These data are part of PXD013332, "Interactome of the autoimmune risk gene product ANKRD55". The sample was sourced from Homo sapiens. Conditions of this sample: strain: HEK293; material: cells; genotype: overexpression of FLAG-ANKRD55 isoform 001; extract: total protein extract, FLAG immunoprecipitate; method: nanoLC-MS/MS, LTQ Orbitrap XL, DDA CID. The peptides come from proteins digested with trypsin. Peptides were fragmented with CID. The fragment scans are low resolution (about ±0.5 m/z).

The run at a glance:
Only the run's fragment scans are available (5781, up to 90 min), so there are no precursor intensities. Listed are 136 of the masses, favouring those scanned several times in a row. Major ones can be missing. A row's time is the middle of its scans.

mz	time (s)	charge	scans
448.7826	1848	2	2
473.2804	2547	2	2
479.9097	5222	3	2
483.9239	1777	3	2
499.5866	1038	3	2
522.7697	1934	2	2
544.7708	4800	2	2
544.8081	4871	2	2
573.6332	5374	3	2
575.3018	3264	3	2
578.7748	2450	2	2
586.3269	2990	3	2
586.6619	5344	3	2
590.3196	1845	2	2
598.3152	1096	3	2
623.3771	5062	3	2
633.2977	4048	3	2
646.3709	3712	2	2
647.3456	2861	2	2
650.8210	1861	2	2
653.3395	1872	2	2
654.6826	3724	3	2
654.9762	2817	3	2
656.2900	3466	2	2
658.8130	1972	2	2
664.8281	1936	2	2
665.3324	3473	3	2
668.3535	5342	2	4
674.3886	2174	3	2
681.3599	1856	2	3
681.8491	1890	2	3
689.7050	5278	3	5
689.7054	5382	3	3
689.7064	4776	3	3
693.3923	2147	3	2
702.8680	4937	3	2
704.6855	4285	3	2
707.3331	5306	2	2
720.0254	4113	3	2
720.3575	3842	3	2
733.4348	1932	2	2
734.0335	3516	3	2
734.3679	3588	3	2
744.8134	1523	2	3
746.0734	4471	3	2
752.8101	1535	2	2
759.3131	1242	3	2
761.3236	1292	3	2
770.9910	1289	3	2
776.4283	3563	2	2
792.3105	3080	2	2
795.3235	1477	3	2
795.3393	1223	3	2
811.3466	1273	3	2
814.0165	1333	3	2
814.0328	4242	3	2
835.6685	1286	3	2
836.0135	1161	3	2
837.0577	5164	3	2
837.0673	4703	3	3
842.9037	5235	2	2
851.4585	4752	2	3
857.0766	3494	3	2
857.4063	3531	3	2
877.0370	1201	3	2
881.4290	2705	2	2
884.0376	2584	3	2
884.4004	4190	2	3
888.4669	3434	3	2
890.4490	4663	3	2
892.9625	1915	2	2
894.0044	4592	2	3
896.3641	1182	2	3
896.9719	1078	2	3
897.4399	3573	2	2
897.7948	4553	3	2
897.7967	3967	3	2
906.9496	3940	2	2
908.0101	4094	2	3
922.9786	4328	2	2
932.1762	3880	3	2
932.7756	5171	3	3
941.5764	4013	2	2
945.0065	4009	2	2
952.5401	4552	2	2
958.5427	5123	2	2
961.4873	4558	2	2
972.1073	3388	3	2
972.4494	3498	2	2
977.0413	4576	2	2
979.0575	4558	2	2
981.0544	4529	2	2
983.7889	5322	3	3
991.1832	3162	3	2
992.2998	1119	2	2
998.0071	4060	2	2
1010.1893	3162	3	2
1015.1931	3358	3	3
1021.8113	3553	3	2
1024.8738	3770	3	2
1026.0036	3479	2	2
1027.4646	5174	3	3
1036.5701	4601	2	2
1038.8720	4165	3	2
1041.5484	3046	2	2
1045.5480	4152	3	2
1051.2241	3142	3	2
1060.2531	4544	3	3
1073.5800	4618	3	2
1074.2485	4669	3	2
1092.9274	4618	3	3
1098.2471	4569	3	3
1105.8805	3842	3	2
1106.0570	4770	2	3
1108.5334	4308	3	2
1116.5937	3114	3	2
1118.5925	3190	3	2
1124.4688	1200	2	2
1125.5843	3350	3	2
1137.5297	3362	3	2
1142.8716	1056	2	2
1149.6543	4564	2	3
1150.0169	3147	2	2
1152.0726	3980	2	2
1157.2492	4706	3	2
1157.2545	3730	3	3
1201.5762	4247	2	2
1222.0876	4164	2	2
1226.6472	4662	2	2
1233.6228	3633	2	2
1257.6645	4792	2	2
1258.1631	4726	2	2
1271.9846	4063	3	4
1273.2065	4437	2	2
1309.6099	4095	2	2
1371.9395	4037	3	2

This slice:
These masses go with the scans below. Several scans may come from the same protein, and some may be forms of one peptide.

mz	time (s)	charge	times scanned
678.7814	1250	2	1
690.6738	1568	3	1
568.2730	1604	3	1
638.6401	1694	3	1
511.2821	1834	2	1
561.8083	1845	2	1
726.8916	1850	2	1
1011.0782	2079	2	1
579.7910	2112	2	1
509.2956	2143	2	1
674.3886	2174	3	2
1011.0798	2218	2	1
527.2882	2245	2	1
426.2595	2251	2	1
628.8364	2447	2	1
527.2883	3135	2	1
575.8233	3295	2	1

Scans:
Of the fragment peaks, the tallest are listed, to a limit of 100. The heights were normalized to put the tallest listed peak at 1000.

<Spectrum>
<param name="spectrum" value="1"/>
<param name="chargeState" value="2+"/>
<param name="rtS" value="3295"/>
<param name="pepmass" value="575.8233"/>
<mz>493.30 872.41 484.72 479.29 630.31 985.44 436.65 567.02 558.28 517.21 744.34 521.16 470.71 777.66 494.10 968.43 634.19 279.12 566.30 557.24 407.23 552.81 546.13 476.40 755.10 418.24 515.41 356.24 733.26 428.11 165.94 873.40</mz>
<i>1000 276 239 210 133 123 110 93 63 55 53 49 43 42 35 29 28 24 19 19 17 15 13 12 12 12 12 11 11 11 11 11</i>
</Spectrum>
Match: RFNVLNQIF (firm)
Protein: Ankyrin repeat domain-containing protein 55 (ANKRD55, Q3KP44)
Peak assignments:
y2+: 279.12
b7++: 436.65
b8-NH3++ or b8-H2O++: 484.72
b8++: 493.30
b4+: 517.21
y4+: 521.16
parent-H2O++: 567.02
b5+: 630.31
y5+: 634.19
b6+: 744.34
b7+: 872.41
b7+ iso1: 873.40
b8-NH3+: 968.43
b8+: 985.44

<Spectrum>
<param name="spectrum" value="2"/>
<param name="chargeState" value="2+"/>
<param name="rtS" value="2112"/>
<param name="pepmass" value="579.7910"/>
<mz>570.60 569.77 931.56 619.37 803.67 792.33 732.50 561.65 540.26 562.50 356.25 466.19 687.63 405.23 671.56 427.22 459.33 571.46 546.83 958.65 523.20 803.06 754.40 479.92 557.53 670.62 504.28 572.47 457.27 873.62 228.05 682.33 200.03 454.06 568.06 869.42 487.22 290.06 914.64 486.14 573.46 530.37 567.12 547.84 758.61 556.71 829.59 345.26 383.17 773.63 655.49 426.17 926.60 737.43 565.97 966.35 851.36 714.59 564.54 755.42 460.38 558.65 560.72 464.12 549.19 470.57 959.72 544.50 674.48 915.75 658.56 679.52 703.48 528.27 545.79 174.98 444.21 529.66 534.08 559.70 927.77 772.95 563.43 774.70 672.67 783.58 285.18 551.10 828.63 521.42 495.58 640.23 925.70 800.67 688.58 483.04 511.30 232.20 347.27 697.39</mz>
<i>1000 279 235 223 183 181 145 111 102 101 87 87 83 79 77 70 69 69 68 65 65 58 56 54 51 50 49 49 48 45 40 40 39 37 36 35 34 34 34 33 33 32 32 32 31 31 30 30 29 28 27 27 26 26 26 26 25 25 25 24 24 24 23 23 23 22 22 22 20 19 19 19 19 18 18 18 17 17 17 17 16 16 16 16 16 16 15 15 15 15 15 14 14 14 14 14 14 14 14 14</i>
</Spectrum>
Match: NLQALDVDDR (firm)
Protein: Ankyrin repeat domain-containing protein 55 (ANKRD55, Q3KP44)
Peak assignments:
b2+: 228.05
y2+: 290.06
b3+: 356.25
y3+: 405.23
b4+: 427.22
y8++: 466.19
y4-NH3+: 487.22
y4+: 504.28
b5+: 540.26
parent-H2O++: 570.60
y5+: 619.37
b6+: 655.49
y6+: 732.50
b7-NH3+: 737.43
b7+: 754.40
b7+ iso1: 755.42
y7+: 803.67
b8+: 869.42
y8+: 931.56

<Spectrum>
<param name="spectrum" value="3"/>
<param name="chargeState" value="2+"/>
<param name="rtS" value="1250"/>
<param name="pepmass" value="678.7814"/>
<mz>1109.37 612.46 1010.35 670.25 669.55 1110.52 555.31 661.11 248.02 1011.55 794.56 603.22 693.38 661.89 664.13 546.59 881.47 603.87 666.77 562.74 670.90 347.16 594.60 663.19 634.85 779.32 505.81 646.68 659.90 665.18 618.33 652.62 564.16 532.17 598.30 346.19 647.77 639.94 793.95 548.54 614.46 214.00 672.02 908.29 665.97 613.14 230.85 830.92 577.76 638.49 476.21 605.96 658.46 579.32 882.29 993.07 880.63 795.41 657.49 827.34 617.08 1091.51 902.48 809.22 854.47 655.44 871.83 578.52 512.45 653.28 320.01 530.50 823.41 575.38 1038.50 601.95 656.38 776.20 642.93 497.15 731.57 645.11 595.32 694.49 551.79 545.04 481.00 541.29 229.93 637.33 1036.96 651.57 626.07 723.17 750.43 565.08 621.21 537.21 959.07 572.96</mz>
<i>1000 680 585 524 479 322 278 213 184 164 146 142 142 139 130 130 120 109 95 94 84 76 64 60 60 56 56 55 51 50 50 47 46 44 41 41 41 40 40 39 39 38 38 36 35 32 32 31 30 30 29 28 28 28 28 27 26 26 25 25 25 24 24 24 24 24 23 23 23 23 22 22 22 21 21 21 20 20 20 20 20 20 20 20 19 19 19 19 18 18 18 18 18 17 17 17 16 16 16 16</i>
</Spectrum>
Match: YREEDTSEVND (firm)
Protein: Ankyrin repeat domain-containing protein 55 (ANKRD55, Q3KP44)
Peak assignments:
y2+: 248.02
b2+: 320.01
y3+: 347.16
y4+: 476.21
b9++: 555.31
b10++: 612.46
y6+: 664.13
y6+ iso1: 665.18
parent-H2O++: 669.55
b5+: 693.38
b5+ iso1: 694.49
b6-H2O+: 776.20
y7+: 779.32
b7+: 881.47
b7+ iso1: 882.29
y8+: 908.29
b8+: 1010.35
b9-H2O+: 1091.51
b9+: 1109.37
b9+ iso1: 1110.52

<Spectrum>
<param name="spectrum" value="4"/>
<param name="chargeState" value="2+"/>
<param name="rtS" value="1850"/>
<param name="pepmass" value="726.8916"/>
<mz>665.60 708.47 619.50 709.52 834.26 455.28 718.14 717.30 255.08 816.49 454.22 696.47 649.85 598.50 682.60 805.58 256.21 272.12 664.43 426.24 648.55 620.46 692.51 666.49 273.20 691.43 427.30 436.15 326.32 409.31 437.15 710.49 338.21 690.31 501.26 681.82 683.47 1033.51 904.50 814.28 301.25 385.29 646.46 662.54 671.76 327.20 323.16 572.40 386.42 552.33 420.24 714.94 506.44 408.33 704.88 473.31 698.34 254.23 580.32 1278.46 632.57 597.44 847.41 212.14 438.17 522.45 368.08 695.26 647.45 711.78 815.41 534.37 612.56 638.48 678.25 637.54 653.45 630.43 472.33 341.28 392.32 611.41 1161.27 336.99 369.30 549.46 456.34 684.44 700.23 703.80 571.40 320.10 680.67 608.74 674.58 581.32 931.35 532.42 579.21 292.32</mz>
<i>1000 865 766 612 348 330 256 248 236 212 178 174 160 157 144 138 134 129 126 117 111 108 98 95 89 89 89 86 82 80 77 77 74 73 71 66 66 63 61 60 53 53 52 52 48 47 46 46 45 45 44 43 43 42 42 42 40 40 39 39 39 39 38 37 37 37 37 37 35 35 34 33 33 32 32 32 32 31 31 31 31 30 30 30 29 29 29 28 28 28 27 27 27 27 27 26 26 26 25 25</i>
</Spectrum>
Match: PGHQEVSVPPHLR (firm)
Protein: Ankyrin repeat domain-containing protein 55 (ANKRD55, Q3KP44)
Peak assignments:
b3+: 292.32
a4+: 392.32
y3-NH3+: 408.33
b4+: 420.24
y4+: 522.45
b5-NH3+: 532.42
b5+: 549.46
y5+: 619.50
y5+ iso1: 620.46
b6-H2O+: 630.43
b6+: 648.55
y11++: 649.85
b7-H2O+: 717.30
parent-H2O++: 718.14
y7+: 805.58
b8-H2O+: 816.49
b8+: 834.26

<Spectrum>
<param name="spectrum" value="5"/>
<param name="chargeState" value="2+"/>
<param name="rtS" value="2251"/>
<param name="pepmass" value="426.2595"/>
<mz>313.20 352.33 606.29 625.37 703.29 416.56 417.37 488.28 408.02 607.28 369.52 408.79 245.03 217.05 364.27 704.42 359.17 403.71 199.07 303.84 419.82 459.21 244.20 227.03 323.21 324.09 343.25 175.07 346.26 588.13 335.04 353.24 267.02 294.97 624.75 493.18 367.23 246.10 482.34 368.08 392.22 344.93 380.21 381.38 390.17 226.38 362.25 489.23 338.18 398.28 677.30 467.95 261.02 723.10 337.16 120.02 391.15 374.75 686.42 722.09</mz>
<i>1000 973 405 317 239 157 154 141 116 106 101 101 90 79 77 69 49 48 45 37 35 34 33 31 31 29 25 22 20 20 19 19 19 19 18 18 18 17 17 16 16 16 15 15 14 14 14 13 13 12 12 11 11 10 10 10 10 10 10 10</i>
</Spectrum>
Match: IIHELAR (firm)
Protein: Ankyrin repeat domain-containing protein 55 (ANKRD55, Q3KP44)
Peak assignments:
y1+: 175.07
a2+: 199.07
b2+: 227.03
y4++: 245.03
y5++: 313.20
b3-H2O+: 346.26
y3+: 359.17
b3+: 364.27
y6++: 369.52
y4+: 488.28
y4+ iso1: 489.23
b5+: 606.29
y5+: 625.37

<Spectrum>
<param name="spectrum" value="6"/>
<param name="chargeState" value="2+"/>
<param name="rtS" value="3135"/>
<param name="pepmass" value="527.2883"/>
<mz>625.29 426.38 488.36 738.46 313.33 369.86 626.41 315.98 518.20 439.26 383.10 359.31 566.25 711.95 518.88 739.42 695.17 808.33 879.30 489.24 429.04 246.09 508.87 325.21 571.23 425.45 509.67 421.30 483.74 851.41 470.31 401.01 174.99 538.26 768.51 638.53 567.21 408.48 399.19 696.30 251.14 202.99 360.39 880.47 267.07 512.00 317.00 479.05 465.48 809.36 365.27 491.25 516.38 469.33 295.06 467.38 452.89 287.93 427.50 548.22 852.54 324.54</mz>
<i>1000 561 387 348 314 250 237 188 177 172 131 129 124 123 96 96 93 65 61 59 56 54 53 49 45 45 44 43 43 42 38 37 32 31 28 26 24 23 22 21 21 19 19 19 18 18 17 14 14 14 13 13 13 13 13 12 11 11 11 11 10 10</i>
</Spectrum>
Against scan 5, the neutral mass is about 202.06 Da heavier. Recurring here: that scan's y3+, y4+, y5+, y5++ and y6++. Moved by the same mass: that scan's b2+ to 429.04 (b4+ here), b3+ to 566.25 (b5+ here), b5+ to 808.33 (b7+ here).
Match: SDIIHELAR (firm)
Protein: Ankyrin repeat domain-containing protein 55 (ANKRD55, Q3KP44)
Peak assignments:
y2+: 246.09
y5++: 313.33
b3+: 315.98
y3+: 359.31
y3+ iso1: 360.39
y6++: 369.86
y7++: 426.38
b4+: 429.04
y4-H2O+: 470.31
y8++: 483.74
y4+: 488.36
y4+ iso1: 489.24
parent-H2O++: 518.20
a5+: 538.26
b5+: 566.25
b5+ iso1: 567.21
y5+: 625.29
y5+ iso1: 626.41
b6+: 695.17
b6+ iso1: 696.30
y6+: 738.46
y6+ iso1: 739.42
b7+: 808.33
b7+ iso1: 809.36
b8+: 879.30
b8+ iso1: 880.47

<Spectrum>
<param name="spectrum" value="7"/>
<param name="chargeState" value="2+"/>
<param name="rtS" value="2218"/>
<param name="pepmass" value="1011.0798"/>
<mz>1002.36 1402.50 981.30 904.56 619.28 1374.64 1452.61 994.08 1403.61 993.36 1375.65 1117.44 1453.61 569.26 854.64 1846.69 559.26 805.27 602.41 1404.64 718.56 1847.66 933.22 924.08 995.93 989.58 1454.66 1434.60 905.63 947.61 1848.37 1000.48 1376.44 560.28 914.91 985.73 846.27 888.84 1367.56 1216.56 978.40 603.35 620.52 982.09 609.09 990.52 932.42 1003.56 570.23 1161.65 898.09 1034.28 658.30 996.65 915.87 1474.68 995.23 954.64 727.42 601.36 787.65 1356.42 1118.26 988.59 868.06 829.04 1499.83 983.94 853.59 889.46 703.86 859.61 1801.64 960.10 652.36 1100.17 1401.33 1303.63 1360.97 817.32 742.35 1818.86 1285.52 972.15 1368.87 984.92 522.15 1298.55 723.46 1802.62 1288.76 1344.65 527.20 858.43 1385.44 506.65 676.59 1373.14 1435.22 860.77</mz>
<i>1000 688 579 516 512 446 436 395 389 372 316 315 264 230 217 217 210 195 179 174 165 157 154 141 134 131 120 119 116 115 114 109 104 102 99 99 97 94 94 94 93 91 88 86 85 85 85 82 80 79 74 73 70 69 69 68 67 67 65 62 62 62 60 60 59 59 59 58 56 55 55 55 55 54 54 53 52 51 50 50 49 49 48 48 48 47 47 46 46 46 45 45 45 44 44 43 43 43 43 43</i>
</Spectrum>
Relative to scan 4, the neutral mass is about 568.38 Da heavier. Recurring here: that scan's y4+, y5+ and y7+. Moved by the same mass: scan 4's b4+ to 988.59 (b9+ here), b5+ to 1117.44 (b10+ here), b6+ to 1216.56 (b11+ here), b8+ to 1402.50 (b13+ here).
Match: LLSVRPGHQEVSVPPHLR (firm)
Protein: Ankyrin repeat domain-containing protein 55 (ANKRD55, Q3KP44)
Peak assignments:
y4+: 522.15
b10++: 559.26
b5+: 569.26
b5+ iso1: 570.23
y5-H2O+: 601.36
y5+: 619.28
b7+: 723.46
y7+: 805.27
y15++: 854.64
y16++: 898.09
y8+: 904.56
y8+ iso1: 905.63
b17++: 924.08
y17++: 954.64
b9+: 988.59
parent-H2O++: 1002.36
b10+: 1117.44
b10+ iso1: 1118.26
y10+: 1161.65
b11+: 1216.56
b12-H2O+: 1285.52
y11+: 1298.55
b12+: 1303.63
b13+: 1402.50
b13+ iso1: 1403.61
y13-H2O+: 1434.60
y13+: 1452.61
y13+ iso1: 1453.61
b14+: 1499.83
a17+: 1818.86
b17+: 1846.69
b17+ iso1: 1847.66

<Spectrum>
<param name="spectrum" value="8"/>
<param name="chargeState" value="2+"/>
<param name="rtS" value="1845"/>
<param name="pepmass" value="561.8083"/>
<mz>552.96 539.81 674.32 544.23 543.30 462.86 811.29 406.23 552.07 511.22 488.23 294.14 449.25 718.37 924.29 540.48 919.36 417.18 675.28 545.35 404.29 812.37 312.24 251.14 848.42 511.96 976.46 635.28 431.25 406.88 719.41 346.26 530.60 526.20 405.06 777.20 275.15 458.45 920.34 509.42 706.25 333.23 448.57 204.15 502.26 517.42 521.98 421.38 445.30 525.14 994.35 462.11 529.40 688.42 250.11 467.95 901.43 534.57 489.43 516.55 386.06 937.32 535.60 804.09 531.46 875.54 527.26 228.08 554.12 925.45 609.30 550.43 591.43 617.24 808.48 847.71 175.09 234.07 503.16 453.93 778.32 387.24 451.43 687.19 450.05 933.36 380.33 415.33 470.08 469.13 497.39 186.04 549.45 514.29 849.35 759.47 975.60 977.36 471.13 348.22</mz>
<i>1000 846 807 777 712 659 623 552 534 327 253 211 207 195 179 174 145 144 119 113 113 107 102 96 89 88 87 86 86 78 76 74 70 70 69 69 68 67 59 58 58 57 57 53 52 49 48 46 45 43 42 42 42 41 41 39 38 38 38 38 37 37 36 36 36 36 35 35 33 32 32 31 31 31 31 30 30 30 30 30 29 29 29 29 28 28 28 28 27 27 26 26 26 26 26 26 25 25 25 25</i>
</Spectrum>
Match: TPLHWAAAAGK (firm)
Protein: Ankyrin repeat domain-containing protein 55 (ANKRD55, Q3KP44)
Peak assignments:
y2-H2O+: 186.04
y2+: 204.15
y3+: 275.15
b3-H2O+: 294.14
b3+: 312.24
y4+: 346.26
y8++: 406.23
y5+: 417.18
b4-H2O+: 431.25
b4+: 449.25
y9++: 462.86
y6+: 488.23
y6+ iso1: 489.43
y10++: 511.22
parent-H2O++: 552.96
b5-H2O+: 617.24
b5+: 635.28
y7+: 674.32
y7+ iso1: 675.28
b6+: 706.25
y8+: 811.29
y8+ iso1: 812.37
b8+: 848.42
b8+ iso1: 849.35
b9-H2O+: 901.43
b9+: 919.36
b9+ iso1: 920.34
b10+: 976.46
b10+ iso1: 977.36

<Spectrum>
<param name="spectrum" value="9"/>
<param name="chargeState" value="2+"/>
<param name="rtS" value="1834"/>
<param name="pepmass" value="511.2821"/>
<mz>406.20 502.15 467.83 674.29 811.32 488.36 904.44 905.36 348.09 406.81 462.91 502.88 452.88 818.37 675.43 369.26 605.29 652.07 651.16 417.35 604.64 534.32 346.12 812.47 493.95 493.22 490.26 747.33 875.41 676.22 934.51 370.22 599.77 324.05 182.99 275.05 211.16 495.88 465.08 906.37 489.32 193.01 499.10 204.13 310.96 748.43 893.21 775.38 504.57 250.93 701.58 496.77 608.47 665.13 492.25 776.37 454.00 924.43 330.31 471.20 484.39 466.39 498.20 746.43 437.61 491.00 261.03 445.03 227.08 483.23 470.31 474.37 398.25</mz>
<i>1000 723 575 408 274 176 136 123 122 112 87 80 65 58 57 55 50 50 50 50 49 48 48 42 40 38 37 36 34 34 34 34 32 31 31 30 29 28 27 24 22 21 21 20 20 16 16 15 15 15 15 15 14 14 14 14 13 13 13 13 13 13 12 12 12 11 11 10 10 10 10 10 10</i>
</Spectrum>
Relative to scan 8, this peptide measures about 101.05 Da lighter. Shared peaks include scan 8's y2+, y3+, y4+, y6+, y7+, y8+, y8++ and y9++. Moved by the same mass: that scan's b3+ to 211.16 (b2+ here), b4+ to 348.09 (b3+ here), b5+ to 534.32 (b4+ here), b6+ to 605.29 (b5+ here), b8+ to 747.33 (b7+ here).
Match: PLHWAAAAGK (firm)
Protein: Ankyrin repeat domain-containing protein 55 (ANKRD55, Q3KP44)
Peak assignments:
b2-H2O+: 193.01
y2+: 204.13
b2+: 211.16
y3+: 275.05
y4+: 346.12
b3+: 348.09
y8++: 406.20
y9++: 462.91
y6+: 488.36
y6+ iso1: 489.32
parent-H2O++: 502.15
b4+: 534.32
b5+: 605.29
y7+: 674.29
y7+ iso1: 675.43
b7+: 747.33
b7+ iso1: 748.43
y8+: 811.32
y8+ iso1: 812.47
b8+: 818.37
b9+: 875.41

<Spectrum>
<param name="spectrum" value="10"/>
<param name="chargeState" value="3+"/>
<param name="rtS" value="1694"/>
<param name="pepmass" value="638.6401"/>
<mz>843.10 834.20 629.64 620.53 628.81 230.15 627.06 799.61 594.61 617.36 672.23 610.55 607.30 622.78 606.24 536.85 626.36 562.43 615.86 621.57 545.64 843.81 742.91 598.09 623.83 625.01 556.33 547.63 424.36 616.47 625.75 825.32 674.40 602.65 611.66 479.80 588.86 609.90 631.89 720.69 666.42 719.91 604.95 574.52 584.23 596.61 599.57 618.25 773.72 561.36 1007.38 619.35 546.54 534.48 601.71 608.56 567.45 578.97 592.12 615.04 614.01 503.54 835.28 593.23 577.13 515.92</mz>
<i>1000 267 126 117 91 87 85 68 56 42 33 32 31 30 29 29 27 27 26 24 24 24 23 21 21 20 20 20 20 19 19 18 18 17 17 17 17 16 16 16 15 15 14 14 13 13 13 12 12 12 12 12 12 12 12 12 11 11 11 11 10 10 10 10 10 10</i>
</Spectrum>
Match: HLHNPSSGQNFQHLSPN (firm)
Protein: Ankyrin repeat domain-containing protein 55 (ANKRD55, Q3KP44)
Peak assignments:
y2+: 230.15
b10++: 536.85
b11++: 610.55
b13++: 742.91
b14++: 799.61
b15-H2O++: 834.20
b15++: 843.10

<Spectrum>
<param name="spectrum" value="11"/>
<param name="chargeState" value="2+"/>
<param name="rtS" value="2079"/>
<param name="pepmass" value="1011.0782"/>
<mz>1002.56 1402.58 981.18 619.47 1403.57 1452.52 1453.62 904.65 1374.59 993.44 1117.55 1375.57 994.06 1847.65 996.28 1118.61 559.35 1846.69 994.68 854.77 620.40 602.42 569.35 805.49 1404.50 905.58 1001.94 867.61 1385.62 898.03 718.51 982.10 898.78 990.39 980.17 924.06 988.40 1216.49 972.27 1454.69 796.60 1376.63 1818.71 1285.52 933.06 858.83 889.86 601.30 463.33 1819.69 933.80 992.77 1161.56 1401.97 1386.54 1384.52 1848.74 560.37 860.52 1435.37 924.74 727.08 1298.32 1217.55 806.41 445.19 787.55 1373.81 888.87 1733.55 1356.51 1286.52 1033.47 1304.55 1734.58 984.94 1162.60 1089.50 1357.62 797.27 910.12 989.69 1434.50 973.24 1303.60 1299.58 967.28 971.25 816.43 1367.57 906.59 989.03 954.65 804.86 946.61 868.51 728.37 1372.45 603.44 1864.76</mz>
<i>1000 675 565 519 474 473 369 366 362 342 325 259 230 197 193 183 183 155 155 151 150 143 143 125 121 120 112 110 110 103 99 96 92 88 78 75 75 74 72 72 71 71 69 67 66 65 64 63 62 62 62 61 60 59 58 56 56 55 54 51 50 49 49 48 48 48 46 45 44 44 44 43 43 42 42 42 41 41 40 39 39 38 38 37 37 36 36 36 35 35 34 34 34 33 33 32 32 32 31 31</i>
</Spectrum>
Same precursor as scan 7, but 2 min earlier. The peaks in common include that scan's y5+, y7+, y8+, y10+, y13+, y15++, y16++ and y17++.
Match: LLSVRPGHQEVSVPPHLR (firm)
Protein: Ankyrin repeat domain-containing protein 55 (ANKRD55, Q3KP44)
Peak assignments:
b10++: 559.35
b5+: 569.35
y5-H2O+: 601.30
y5-NH3+: 602.42
y5-NH3+ iso1: 603.44
y5+: 619.47
y5+ iso1: 620.40
y6+: 718.51
y7+: 805.49
y7+ iso1: 806.41
y15++: 854.77
b8+: 860.52
b16++: 867.61
y16++: 898.03
y8+: 904.65
y8+ iso1: 905.58
y17++: 954.65
b9+: 988.40
parent-H2O++: 1001.94
y9+: 1033.47
b10+: 1117.55
b10+ iso1: 1118.61
y10+: 1161.56
y10+ iso1: 1162.60
b11+: 1216.49
b11+ iso1: 1217.55
b12-H2O+: 1285.52
b12+: 1303.60
b13-NH3+: 1385.62
b13-NH3+ iso1: 1386.54
b13+: 1402.58
b13+ iso1: 1403.57
y13+: 1452.52
y13+ iso1: 1453.62

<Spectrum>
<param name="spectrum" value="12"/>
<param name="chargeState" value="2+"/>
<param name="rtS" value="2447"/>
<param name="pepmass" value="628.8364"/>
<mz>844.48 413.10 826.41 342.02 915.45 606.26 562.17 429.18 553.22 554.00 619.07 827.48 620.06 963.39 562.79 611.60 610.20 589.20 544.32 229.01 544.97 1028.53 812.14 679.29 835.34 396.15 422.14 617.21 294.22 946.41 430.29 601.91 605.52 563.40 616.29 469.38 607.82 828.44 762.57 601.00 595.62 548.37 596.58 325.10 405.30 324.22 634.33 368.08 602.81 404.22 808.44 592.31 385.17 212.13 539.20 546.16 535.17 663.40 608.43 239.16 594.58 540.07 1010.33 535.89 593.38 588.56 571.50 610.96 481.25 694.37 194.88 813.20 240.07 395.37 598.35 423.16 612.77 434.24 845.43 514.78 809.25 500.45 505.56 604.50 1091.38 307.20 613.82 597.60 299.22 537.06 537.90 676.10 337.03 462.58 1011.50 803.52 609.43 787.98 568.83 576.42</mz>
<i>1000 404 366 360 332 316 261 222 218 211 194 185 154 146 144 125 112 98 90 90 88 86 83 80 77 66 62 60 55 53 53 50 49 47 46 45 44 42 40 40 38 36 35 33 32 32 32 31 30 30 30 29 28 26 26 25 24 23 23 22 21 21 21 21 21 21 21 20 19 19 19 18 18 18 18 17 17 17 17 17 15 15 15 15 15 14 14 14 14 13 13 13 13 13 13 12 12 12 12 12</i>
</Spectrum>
Match: NNLAPLPDQKF (firm)
Protein: Ankyrin repeat domain-containing protein 55 (ANKRD55, Q3KP44)
Peak assignments:
b2-NH3+: 212.13
b2+: 229.01
y2+: 294.22
b3-H2O+: 324.22
b3-NH3+: 325.10
b3+: 342.02
a4+: 385.17
b4-NH3+: 396.15
y3-H2O+: 404.22
b4+: 413.10
y3+: 422.14
y3+ iso1: 423.16
y10-H2O++: 562.79
b6-NH3+: 606.26
y5-H2O+: 616.29
y5-NH3+: 617.21
y5+: 634.33
y7-H2O+: 826.41
y7-H2O+ iso1: 827.48
b8+: 835.34
y7+: 844.48
y7+ iso1: 845.43
y8+: 915.45
b9-NH3+: 946.41
b9+: 963.39
y9+: 1028.53

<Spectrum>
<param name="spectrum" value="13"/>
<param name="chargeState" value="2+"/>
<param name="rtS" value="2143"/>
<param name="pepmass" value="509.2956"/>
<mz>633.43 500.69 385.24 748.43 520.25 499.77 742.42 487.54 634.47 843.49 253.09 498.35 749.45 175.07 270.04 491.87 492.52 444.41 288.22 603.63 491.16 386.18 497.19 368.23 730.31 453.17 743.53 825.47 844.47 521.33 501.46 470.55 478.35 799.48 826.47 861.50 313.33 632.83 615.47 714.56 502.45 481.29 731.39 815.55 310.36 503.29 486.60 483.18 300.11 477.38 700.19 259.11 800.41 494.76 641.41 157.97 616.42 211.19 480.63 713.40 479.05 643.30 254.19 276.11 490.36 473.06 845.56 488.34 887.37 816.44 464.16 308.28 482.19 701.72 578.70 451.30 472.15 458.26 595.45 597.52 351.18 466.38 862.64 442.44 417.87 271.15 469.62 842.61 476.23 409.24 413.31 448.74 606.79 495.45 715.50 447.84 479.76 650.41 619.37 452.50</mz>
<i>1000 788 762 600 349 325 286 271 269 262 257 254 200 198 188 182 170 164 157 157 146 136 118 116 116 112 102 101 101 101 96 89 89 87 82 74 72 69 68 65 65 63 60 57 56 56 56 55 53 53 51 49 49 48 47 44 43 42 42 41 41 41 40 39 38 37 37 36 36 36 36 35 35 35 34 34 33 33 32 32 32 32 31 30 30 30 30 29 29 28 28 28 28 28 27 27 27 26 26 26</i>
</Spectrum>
Match: IRDLPFTR (firm)
Protein: Ankyrin repeat domain-containing protein 55 (ANKRD55, Q3KP44)
Peak assignments:
y1+: 175.07
b2-NH3+: 253.09
y2-NH3+: 259.11
y2+: 276.11
b3-NH3+: 368.23
b3+: 385.24
b3+ iso1: 386.18
b4-NH3+: 481.29
b4+: 498.35
parent-H2O++: 500.69
y4+: 520.25
y4+ iso1: 521.33
b5+: 595.45
y5-H2O+: 615.47
y5+: 633.43
y5+ iso1: 634.47
b6+: 742.42
b6+ iso1: 743.53
y6+: 748.43
y6+ iso1: 749.45
b7-H2O+: 825.47
b7+: 843.49
b7+ iso1: 844.47

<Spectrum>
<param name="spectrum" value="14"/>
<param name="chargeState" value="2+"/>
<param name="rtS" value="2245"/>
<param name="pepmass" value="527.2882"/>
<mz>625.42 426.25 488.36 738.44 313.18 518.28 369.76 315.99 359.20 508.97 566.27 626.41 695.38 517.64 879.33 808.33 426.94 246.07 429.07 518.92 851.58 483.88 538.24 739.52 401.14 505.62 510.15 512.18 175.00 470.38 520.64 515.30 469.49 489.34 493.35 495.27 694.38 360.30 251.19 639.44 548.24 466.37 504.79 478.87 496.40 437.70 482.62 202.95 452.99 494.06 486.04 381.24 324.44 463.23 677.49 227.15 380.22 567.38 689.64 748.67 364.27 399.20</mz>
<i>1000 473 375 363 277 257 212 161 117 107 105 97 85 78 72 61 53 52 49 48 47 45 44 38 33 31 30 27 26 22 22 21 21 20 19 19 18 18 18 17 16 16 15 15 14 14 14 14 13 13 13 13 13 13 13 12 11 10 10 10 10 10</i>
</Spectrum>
The same precursor as scan 6, but 15 min earlier. Shared peaks include that scan's y3+, y4+, y5+, y5++, y6+, y6++, y7++ and y8++.
Match: SDIIHELAR (firm)
Protein: Ankyrin repeat domain-containing protein 55 (ANKRD55, Q3KP44)
Peak assignments:
y2+: 246.07
y5++: 313.18
b3+: 315.99
y3+: 359.20
y3+ iso1: 360.30
y6++: 369.76
a4+: 401.14
y7++: 426.25
b4+: 429.07
y4-H2O+: 470.38
y8++: 483.88
y4+: 488.36
y4+ iso1: 489.34
parent-H2O++: 518.28
a5+: 538.24
b5+: 566.27
b5+ iso1: 567.38
y5+: 625.42
y5+ iso1: 626.41
b6+: 695.38
y6+: 738.44
y6+ iso1: 739.52
b7+: 808.33
y7+: 851.58
b8+: 879.33

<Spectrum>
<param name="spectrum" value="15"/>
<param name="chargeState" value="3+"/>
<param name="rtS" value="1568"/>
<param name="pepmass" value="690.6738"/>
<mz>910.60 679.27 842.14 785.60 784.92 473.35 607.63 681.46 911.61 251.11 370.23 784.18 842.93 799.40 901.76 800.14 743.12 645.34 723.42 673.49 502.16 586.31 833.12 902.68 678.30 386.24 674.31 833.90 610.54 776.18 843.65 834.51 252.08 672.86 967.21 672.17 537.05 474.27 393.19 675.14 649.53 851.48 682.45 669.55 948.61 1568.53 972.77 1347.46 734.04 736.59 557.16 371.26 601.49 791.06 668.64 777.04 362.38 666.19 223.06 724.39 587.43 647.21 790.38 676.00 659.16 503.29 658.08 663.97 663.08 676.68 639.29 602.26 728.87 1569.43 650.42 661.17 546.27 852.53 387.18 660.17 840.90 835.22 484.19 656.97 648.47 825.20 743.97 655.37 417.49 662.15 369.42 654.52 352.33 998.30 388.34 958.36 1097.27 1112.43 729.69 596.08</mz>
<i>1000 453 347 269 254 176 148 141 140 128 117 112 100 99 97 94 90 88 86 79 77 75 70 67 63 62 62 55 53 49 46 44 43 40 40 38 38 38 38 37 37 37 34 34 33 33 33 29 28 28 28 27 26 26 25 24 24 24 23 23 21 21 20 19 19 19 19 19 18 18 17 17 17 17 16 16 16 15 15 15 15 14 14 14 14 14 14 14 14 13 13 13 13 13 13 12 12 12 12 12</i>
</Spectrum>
Relative to scan 10, the neutral mass is about 156.10 Da heavier. The peaks in common include scan 10's b10++, b11++, b13++ and b14++. Moved by the same mass: that scan's y2+ to 386.24 (y3+ here).
Match: HLHNPSSGQNFQHLSPNR (firm)
Protein: Ankyrin repeat domain-containing protein 55 (ANKRD55, Q3KP44)
Peak assignments:
a2+: 223.06
b2+: 251.11
y6++: 362.38
b3-H2O+: 370.23
b3-H2O+ iso1: 371.26
y3+: 386.24
y3+ iso1: 387.18
y4+: 473.35
b4+: 502.16
b4+ iso1: 503.29
b10++: 537.05
y5+: 586.31
y5+ iso1: 587.43
y16+++: 607.63
b11++: 610.54
y17+++: 645.34
y11++: 649.53
y6+: 723.42
y6+ iso1: 724.39
y13++: 736.59
b13++: 743.12
y14++: 784.92
b14++: 799.40
y15++: 842.14
y7+: 851.48
y7+ iso1: 852.53
y16-H2O++ or y16-NH3++: 901.76
y16++: 910.60
b17++: 948.61
y17++: 967.21
b12+: 1347.46

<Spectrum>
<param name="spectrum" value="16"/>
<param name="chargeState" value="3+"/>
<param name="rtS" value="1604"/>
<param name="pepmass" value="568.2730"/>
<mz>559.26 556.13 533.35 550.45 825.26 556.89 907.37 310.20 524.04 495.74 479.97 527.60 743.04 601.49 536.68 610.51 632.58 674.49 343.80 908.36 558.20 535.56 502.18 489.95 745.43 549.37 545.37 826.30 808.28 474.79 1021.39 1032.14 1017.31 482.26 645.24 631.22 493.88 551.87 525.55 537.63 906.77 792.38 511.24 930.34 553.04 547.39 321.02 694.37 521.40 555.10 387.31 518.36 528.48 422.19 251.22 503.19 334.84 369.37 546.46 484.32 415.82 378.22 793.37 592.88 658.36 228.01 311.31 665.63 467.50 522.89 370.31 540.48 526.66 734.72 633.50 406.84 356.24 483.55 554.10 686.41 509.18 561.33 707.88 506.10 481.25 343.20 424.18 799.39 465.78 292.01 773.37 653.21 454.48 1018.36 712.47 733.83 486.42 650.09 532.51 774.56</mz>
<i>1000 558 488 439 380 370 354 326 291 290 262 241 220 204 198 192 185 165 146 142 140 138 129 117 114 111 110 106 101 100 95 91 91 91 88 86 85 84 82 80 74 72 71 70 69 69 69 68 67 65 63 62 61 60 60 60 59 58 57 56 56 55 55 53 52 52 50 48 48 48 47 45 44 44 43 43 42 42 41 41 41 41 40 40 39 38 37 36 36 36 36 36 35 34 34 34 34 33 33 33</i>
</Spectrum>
Against scan 10, this peptide measures about 211.10 Da lighter. Shared peaks include that scan's b10++, b11++ and b13++.
Match: HLHNPSSGQNFQHLS (firm)
Protein: Ankyrin repeat domain-containing protein 55 (ANKRD55, Q3KP44)
Peak assignments:
b2+: 251.22
b6++: 343.80
y3+: 356.24
b9++: 479.97
b13+++: 495.74
b4+: 502.18
b14+++: 533.35
b10++: 536.68
y11++ or b11-H2O++: 601.49
b11++: 610.51
y5+: 631.22
b12++: 674.49
b6+: 686.41
b13++: 743.04
y6+: 745.43
b7+: 773.37
y9+: 1017.31
y9+ iso1: 1018.36

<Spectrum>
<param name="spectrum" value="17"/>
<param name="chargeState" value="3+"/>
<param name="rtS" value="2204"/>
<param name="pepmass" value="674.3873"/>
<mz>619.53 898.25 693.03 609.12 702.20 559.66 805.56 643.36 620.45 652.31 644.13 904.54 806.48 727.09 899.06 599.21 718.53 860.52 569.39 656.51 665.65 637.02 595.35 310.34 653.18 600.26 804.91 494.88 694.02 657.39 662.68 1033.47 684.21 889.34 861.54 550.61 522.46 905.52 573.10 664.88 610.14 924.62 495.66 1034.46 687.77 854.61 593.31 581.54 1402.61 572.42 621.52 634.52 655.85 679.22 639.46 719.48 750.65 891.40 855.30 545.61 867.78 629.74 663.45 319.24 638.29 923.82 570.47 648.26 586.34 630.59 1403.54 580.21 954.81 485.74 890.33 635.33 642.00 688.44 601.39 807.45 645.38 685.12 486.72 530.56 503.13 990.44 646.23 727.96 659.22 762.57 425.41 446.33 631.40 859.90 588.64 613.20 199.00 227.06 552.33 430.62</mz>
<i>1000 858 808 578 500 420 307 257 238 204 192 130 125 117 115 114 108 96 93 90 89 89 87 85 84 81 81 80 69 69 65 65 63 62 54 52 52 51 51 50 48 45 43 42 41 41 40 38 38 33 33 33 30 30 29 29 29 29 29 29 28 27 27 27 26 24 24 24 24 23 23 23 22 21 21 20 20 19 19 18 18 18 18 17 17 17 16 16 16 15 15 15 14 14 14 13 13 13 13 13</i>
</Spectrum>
The same neutral mass as scan 11, in a different charge state, but 2 min later. Recurring here: scan 11's b10++, y5+, y6+, y7+, y8+, y15++, y16++ and y17++.
Match: LLSVRPGHQEVSVPPHLR (firm)
Protein: Ankyrin repeat domain-containing protein 55 (ANKRD55, Q3KP44)
Peak assignments:
y5++: 310.34
b9++: 494.88
y4+: 522.46
b10++: 559.66
b5+: 569.39
b5+ iso1: 570.47
y10++: 581.54
y16+++: 599.21
b11++: 609.12
y5+: 619.53
y5+ iso1: 620.45
y17+++: 637.02
b12-H2O++: 643.36
b12++: 652.31
b13-H2O++: 693.03
b13++: 702.20
y6+: 718.53
y6+ iso1: 719.48
y13++: 727.09
b14++: 750.65
y14++: 804.91
y7+: 805.56
y7+ iso1: 806.48
y15++: 854.61
b8+: 860.52
b8+ iso1: 861.54
y16++: 898.25
y8+: 904.54
y8+ iso1: 905.52
y17++: 954.81

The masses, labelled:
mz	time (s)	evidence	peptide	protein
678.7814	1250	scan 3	YREEDTSEVND	ANKRD55
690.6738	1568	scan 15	HLHNPSSGQNFQHLSPNR	ANKRD55
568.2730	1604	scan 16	HLHNPSSGQNFQHLS	ANKRD55
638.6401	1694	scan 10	HLHNPSSGQNFQHLSPN	ANKRD55
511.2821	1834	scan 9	PLHWAAAAGK	ANKRD55
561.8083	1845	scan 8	TPLHWAAAAGK	ANKRD55
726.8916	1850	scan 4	PGHQEVSVPPHLR	ANKRD55
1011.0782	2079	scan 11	LLSVRPGHQEVSVPPHLR	ANKRD55
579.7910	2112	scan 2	NLQALDVDDR	ANKRD55
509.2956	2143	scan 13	IRDLPFTR	ANKRD55
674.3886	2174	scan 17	LLSVRPGHQEVSVPPHLR	ANKRD55
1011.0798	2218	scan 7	LLSVRPGHQEVSVPPHLR	ANKRD55
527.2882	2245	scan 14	SDIIHELAR	ANKRD55
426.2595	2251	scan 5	IIHELAR	ANKRD55
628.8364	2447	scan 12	NNLAPLPDQKF	ANKRD55
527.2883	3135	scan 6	SDIIHELAR	ANKRD55
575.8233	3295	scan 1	RFNVLNQIF	ANKRD55

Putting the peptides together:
- Scans 1, 2, 3, 4, 5, 6, 7, 8, 9, 10, 11, 12, 13, 14, 15, 16 and 17: 14 peptides of Ankyrin repeat domain-containing protein 55 (ANKRD55, Q3KP44). These scans cover residues 244-252, 257-277, 342-350, 370-380, 519-554 and 557-575 of its 614 residues.